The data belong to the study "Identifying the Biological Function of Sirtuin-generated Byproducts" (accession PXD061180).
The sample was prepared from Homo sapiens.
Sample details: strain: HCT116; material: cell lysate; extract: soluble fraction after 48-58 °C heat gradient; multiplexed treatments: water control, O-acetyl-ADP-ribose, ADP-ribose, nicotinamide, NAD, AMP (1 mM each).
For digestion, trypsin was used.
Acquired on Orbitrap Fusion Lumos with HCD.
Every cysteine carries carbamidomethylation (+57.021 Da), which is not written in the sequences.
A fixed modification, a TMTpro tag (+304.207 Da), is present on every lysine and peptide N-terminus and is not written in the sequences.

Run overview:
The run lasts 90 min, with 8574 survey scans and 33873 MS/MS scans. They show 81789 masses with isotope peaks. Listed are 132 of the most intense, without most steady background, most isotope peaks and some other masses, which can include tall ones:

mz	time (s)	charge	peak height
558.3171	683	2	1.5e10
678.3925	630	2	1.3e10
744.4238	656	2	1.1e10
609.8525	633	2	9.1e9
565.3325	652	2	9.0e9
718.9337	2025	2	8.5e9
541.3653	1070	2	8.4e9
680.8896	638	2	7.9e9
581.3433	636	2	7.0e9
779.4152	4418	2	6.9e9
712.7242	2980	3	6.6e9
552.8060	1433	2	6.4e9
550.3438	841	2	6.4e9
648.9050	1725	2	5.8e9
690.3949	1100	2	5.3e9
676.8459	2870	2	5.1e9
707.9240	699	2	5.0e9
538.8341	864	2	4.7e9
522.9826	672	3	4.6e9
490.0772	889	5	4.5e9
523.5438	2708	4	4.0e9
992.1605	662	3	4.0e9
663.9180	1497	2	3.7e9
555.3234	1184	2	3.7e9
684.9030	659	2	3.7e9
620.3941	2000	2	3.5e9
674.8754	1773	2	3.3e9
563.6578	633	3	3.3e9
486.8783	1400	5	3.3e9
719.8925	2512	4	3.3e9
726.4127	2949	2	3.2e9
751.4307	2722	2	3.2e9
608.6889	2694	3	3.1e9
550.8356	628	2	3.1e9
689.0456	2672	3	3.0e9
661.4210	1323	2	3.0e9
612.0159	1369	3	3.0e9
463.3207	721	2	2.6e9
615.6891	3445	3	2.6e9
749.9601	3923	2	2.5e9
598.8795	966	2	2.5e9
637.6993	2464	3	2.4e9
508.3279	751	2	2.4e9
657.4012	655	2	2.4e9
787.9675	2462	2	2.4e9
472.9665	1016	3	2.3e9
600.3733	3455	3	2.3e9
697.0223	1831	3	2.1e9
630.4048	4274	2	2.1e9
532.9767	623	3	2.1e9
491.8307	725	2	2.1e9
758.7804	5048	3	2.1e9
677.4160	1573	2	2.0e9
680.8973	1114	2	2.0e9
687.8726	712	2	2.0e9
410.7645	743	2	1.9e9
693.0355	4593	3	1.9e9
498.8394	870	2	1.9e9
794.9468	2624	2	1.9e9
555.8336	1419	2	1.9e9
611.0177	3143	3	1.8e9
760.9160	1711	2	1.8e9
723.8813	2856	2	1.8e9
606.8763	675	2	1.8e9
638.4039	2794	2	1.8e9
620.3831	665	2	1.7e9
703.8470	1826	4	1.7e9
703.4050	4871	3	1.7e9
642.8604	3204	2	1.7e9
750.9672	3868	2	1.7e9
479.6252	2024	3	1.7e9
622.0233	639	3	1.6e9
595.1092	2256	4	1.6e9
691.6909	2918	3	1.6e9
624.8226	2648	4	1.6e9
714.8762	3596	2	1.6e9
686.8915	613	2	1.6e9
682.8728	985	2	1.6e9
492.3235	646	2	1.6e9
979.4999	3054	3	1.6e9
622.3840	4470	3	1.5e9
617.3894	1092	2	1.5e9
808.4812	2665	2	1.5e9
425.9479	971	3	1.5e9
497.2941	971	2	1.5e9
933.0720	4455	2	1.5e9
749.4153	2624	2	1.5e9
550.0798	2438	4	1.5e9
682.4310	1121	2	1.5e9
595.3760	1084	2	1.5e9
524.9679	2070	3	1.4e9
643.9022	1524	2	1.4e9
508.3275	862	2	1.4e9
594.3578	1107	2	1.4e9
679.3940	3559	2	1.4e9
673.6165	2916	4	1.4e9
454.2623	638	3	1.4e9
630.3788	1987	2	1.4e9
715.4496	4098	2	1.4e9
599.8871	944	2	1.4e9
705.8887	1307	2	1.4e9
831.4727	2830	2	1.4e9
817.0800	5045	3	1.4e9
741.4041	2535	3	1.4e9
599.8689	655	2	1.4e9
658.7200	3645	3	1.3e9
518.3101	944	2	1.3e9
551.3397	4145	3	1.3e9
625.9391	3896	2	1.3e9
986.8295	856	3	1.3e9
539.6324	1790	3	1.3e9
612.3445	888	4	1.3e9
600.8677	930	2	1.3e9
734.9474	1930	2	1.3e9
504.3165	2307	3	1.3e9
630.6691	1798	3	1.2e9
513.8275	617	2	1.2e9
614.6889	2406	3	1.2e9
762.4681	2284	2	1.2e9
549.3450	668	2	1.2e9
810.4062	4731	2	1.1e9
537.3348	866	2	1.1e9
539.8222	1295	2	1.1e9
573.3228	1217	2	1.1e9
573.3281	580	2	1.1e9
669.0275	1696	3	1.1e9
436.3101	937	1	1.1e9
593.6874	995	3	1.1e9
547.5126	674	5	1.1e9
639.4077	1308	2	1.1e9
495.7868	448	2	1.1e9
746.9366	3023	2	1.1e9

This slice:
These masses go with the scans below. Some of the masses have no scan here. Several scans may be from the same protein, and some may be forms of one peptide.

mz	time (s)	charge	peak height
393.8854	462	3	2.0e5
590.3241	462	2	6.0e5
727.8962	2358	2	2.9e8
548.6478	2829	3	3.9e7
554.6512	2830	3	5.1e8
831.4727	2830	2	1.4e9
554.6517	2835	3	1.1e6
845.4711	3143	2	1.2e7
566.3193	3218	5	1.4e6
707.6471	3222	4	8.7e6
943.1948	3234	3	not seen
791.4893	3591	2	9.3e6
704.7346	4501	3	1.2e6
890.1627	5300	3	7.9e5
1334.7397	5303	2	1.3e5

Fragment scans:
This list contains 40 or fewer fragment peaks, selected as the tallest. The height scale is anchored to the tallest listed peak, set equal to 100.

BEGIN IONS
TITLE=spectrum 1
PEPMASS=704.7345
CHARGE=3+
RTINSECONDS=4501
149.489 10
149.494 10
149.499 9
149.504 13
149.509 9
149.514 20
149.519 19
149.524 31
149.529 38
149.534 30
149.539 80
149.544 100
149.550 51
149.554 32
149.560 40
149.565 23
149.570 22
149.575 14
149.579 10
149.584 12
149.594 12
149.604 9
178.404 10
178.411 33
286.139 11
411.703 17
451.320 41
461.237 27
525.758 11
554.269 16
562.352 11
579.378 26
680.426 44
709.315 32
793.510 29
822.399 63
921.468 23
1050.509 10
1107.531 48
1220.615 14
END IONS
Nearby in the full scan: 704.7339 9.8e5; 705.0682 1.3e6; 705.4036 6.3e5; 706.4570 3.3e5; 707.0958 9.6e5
Annotation: 451.320 (y1), 579.378 (y2), 680.426 (y3), 793.510 (y4), 709.315 (b3), 822.399 (b4), 921.468 (b5), 1050.509 (b6), 1107.531 (b7), 1220.615 (b8), 562.352 (y2-NH3), 286.139 (internal VEG)
Match: DCELVEGLVLTQK
Confidence: 99%
From: T-complex protein 1 subunit delta (CCT4, P50991)

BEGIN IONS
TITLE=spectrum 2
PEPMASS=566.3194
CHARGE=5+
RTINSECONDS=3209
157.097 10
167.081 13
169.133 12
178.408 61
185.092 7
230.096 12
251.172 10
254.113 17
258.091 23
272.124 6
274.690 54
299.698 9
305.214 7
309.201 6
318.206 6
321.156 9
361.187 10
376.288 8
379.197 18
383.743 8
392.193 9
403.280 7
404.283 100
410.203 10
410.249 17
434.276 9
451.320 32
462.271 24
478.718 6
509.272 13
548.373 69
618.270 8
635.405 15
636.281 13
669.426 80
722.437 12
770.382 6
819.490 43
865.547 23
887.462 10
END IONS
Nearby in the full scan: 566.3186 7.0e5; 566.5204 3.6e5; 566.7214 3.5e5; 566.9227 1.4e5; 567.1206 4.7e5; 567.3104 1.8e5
Annotation: 451.320 (y1), 548.373 (y2), 274.690 (y2²⁺), 635.405 (y3), 318.206 (y3²⁺), 722.437 (y4), 819.490 (y5), 410.249 (y5²⁺), 404.283 (b1), 669.426 (b4), 865.547 (b6), 309.201 (y3-H2O²⁺), 376.288 (a1), 157.097 (internal PS-CO), 167.081 (internal PS-H2O), 185.092 (internal PS), 230.096 (internal PC-CO), 254.113 (internal PSS-H2O), 258.091 (internal PC), 272.124 (internal PSS), 379.197 (internal PPPS), 410.203 (internal PGPSA), 462.271 (internal PPAPV), 509.272 (internal PGPSAV), 636.281 (internal PCPPPS), 305.214 (intact tag)
Match: VPPAPVPCPPPSPGPSAVPSSPK
Confidence: 90%
From: BAG family molecular chaperone regulator 3 (BAG3, O95817)

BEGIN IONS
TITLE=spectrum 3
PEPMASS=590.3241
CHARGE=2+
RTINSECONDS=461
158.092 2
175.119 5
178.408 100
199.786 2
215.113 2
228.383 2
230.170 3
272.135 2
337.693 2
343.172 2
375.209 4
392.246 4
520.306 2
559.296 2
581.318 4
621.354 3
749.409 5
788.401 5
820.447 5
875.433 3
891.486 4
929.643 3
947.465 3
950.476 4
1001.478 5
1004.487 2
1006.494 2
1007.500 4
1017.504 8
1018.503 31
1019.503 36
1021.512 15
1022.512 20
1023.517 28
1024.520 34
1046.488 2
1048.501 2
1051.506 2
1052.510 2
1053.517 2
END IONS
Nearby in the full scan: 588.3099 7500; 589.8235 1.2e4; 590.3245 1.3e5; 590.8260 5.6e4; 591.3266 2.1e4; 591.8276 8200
Annotation: 175.119 (y1), 559.296 (y7), 788.401 (y10), 392.246 (b1), 520.306 (b3), 621.354 (b4), 749.409 (b6), 820.447 (b7), 891.486 (b8), 158.092 (y1-NH3), 215.113 (y2-NH3), 272.135 (y3-NH3), 343.172 (y4-NH3), 581.318 (precursor-H2O²⁺)
Match: SGATAGAAGGR
Confidence: 90%
From: T-complex protein 1 subunit delta (CCT4, P50991)

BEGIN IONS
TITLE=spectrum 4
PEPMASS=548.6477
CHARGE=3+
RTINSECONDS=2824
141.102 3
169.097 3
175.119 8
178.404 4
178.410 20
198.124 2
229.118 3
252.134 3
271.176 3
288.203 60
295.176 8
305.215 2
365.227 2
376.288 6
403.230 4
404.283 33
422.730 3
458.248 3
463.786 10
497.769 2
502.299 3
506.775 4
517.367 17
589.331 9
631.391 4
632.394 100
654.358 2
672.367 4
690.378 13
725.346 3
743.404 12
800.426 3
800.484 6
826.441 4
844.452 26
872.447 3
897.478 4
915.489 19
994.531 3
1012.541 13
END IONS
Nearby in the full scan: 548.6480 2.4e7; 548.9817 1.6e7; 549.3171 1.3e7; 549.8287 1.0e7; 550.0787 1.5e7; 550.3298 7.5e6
Annotation: 175.119 (y1), 288.203 (y2), 403.230 (y3), 502.299 (y4), 589.331 (y5), 672.367 (y6), 743.404 (y7), 844.452 (y8), 422.730 (y8²⁺), 915.489 (y9), 458.248 (y9²⁺), 1012.541 (y10), 506.775 (y10²⁺), 404.283 (b1), 517.367 (b2), 632.394 (b3), 800.484 (b5), 271.176 (y2-NH3), 654.358 (y6-H2O), 826.441 (y8-H2O), 897.478 (y9-H2O), 994.531 (y10-H2O), 497.769 (y10-H2O²⁺), 376.288 (a1), 141.102 (internal PA-CO), 169.097 (internal PA), 229.118 (internal ID), 305.215 (intact tag)
Match: VIDPATAT(-18.01)SVDLR
Confidence: 85%
From: T-complex protein 1 subunit delta (CCT4, P50991)

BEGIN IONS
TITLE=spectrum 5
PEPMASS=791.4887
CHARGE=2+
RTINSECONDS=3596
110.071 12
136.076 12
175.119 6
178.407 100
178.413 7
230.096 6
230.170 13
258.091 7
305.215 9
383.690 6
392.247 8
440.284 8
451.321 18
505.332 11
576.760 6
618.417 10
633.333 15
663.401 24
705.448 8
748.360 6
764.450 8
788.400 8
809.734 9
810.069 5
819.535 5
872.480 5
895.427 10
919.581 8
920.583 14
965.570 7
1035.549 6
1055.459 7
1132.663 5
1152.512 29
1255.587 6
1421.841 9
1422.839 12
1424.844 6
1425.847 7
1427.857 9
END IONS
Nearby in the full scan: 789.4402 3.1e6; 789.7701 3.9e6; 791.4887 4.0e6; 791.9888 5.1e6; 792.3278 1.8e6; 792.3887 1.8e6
Annotation: 451.321 (y1), 663.401 (y3), 764.450 (y4), 392.247 (b1), 505.332 (b2), 618.417 (b3), 705.448 (b4), 919.581 (b6), 305.215 (intact tag)
Match: SLLSLTPDK
Confidence: 99%
From: Protein FAM83B (FAM83B, Q5T0W9)

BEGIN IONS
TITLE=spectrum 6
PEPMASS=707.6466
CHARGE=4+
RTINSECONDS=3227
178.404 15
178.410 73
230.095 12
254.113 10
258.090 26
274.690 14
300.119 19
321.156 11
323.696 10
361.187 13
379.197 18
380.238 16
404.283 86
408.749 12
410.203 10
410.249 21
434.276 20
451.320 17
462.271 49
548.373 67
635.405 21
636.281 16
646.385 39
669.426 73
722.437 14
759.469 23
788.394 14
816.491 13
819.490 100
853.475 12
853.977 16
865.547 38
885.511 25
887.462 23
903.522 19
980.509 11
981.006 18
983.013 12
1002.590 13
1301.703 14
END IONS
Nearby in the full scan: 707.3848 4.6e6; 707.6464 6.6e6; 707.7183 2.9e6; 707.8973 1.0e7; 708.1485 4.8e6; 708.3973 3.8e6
The same neutral mass as scan 2, at another charge and at about the same time. The peaks in common include that scan's b6, y1, y2, y2²⁺, y3, y4, y5 and y5²⁺.
Annotation: 451.320 (y1), 548.373 (y2), 274.690 (y2²⁺), 635.405 (y3), 722.437 (y4), 819.490 (y5), 410.249 (y5²⁺), 853.475 (y15²⁺), 404.283 (b1), 669.426 (b4), 865.547 (b6), 230.095 (internal PC-CO), 258.090 (internal PC), 379.197 (internal PPPS), 410.203 (internal PGPSA), 462.271 (internal PPAPV), 636.281 (internal PCPPPS), 853.977 (y15²⁺ 13C)
Match: VPPAPVPCPPPSPGPSAVPSSPK
Confidence: 90%
From: BAG family molecular chaperone regulator 3 (BAG3, O95817)

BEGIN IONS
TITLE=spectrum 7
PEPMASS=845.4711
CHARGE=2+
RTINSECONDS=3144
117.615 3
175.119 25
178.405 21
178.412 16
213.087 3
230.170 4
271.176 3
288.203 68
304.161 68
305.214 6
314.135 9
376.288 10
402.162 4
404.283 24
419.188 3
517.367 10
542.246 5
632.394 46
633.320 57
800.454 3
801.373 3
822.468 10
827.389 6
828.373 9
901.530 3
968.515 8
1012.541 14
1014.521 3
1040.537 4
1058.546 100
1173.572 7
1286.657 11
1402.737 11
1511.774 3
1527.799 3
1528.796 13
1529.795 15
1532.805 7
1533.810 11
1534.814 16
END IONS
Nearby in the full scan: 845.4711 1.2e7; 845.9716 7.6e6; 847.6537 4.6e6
Against scan 4, the neutral mass is about 46.01 Da heavier. Recurring here: scan 4's b1, b2, b3, y1 and y2. Moved by the same mass: that scan's y10 to 1058.546.
Annotation: 175.119 (y1), 288.203 (y2), 1058.546 (y10), 1173.572 (y11), 1286.657 (y12), 404.283 (b1), 517.367 (b2), 632.394 (b3), 901.530 (b6), 1402.737 (b11), 271.176 (y2-NH3), 1040.537 (y10-H2O), 376.288 (a1), 213.087 (internal DP), 305.214 (intact tag)
Match: VIDPATATS(+27.99)VDLR
Confidence: 60%
Other candidates: VIDPATAT(+27.99)SVDLR (prob. 25%)
The site of the modification is ambiguous.
From: T-complex protein 1 subunit delta (CCT4, P50991)

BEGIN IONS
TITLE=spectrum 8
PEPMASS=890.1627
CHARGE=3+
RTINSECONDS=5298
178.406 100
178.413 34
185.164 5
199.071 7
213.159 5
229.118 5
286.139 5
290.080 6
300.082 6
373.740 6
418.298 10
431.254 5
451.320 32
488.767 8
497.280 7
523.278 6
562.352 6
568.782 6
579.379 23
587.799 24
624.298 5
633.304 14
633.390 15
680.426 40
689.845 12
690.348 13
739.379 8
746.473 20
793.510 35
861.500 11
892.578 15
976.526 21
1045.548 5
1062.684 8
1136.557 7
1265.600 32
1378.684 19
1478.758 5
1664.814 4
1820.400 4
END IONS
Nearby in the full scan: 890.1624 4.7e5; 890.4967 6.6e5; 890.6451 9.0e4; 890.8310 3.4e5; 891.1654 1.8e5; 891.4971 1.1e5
Against scan 1, this peptide measures about 556.28 Da heavier. The peaks in common include that scan's y1, y2, y3 and y4. Shifted by that mass: that scan's b3 to 1265.600 (b9 here), b4 to 1378.684 (b10 here).
Annotation: 451.320 (y1), 579.379 (y2), 680.426 (y3), 793.510 (y4), 892.578 (y5), 1062.684 (y7), 418.298 (b1), 633.390 (b4), 746.473 (b5), 861.500 (b6), 976.526 (b7), 1136.557 (b8), 1265.600 (b9), 1378.684 (b10), 562.352 (y2-NH3), 185.164 (internal LV-CO), 213.159 (internal LV), 229.118 (internal ID), 286.139 (internal VEG), 290.080 (internal CE)
Match: LGGTIDDCELVEGLVLTQK
Confidence: 99%
From: T-complex protein 1 subunit delta (CCT4, P50991)

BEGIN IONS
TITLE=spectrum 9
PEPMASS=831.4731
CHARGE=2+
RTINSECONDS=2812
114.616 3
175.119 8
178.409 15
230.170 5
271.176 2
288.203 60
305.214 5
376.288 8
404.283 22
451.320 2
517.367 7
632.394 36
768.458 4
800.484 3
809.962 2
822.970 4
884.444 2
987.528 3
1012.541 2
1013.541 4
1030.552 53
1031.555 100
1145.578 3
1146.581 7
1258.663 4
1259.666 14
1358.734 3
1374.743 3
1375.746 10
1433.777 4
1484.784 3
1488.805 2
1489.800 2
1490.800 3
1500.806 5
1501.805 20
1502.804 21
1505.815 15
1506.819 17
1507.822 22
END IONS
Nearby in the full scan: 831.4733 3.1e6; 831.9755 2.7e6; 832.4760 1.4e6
Compared with scan 4, this peptide measures about 18.01 Da heavier. The peaks in common include that scan's b1, b2, b3, b5, y1 and y2. Shifted by that mass: that scan's y10 to 1030.552.
Annotation: 175.119 (y1), 288.203 (y2), 1030.552 (y10), 1145.578 (y11), 1258.663 (y12), 404.283 (b1), 517.367 (b2), 632.394 (b3), 800.484 (b5), 1374.743 (b11), 271.176 (y2-NH3), 1012.541 (y10-H2O), 376.288 (a1), 305.214 (intact tag)
Match: VIDPATATSVDLR
Confidence: 99%
From: T-complex protein 1 subunit delta (CCT4, P50991)

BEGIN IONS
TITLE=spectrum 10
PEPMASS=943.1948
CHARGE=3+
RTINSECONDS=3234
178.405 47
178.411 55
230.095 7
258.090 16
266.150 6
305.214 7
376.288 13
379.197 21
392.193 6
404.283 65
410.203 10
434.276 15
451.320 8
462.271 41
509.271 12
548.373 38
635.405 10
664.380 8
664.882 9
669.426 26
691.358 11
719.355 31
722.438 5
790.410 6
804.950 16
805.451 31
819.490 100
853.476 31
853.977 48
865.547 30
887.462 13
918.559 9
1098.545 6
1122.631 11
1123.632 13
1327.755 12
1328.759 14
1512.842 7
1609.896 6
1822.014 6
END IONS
Same neutral mass as scan 2, at another charge and at about the same time. The peaks in common include scan 2's b1, b4, b6, y1, y2, y3, y4 and y5.
Annotation: 451.320 (y1), 548.373 (y2), 635.405 (y3), 722.438 (y4), 819.490 (y5), 918.559 (y6), 1327.755 (y11), 664.380 (y11²⁺), 804.950 (y14²⁺), 853.476 (y15²⁺), 404.283 (b1), 669.426 (b4), 865.547 (b6), 1122.631 (b8), 376.288 (a1), 230.095 (internal PC-CO), 258.090 (internal PC), 266.150 (internal PPA), 379.197 (internal PPPS), 410.203 (internal PGPSA), 462.271 (internal PPAPV), 509.271 (internal PGPSAV), 305.214 (intact tag), 664.882 (y11²⁺ 13C), 805.451 (y14²⁺ 13C), 853.977 (y15²⁺ 13C), 1123.632 (b8 13C), 1328.759 (y11 13C)
Match: VPPAPVPCPPPSPGPSAVPSSPK
Confidence: 99%
From: BAG family molecular chaperone regulator 3 (BAG3, O95817)

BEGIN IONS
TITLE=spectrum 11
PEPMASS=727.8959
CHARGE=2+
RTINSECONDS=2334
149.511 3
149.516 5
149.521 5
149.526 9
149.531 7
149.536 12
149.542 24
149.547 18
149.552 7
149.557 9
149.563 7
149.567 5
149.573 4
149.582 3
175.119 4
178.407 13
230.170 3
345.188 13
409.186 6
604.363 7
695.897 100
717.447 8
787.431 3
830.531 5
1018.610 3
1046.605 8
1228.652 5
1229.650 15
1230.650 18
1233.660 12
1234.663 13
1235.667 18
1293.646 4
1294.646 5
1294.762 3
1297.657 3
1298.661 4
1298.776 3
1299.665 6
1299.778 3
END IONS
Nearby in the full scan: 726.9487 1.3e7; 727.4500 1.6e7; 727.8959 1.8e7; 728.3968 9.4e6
Annotation: 175.119 (y1), 409.186 (y3), 604.363 (b3), 717.447 (b4), 830.531 (b5), 1046.605 (b7), 345.188 (y3-CH4SO), 787.431 (y7-CH4SO), 1018.610 (a7), 695.897 (precursor-CH4SO²⁺)
Match: GIEILTDM(+15.99)SR
Confidence: 80%
From: T-complex protein 1 subunit delta (CCT4, P50991), if the peptide is right

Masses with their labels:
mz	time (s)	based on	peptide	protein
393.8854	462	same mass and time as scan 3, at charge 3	SGATAGAAGGR	CCT4
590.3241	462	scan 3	SGATAGAAGGR	CCT4
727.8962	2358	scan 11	GIEILTDM(+15.99)SR (uncertain)	CCT4, if the peptide is right
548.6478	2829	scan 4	VIDPATAT(-18.01)SVDLR	CCT4
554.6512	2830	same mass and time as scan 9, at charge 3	VIDPATATSVDLR	CCT4
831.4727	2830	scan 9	VIDPATATSVDLR	CCT4
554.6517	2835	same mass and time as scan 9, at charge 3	VIDPATATSVDLR	CCT4
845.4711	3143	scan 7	VIDPATATS(+27.99)VDLR (site uncertain)	CCT4
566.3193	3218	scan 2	VPPAPVPCPPPSPGPSAVPSSPK	BAG3
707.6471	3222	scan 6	VPPAPVPCPPPSPGPSAVPSSPK	BAG3
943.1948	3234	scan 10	VPPAPVPCPPPSPGPSAVPSSPK	BAG3
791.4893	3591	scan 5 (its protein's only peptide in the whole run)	SLLSLTPDK	FAM83B (rests on one peptide)
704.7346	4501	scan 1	DCELVEGLVLTQK	CCT4
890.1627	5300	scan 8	LGGTIDDCELVEGLVLTQK	CCT4
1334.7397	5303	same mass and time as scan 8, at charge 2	LGGTIDDCELVEGLVLTQK	CCT4

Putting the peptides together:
- Scans 1, 3, 4, 7, 8 and 9: 4 peptides of T-complex protein 1 subunit delta (CCT4, P50991). These scans cover residues 9-19, 194-206 and 214-232 of its 539 residues. Scan 11 may belong here too.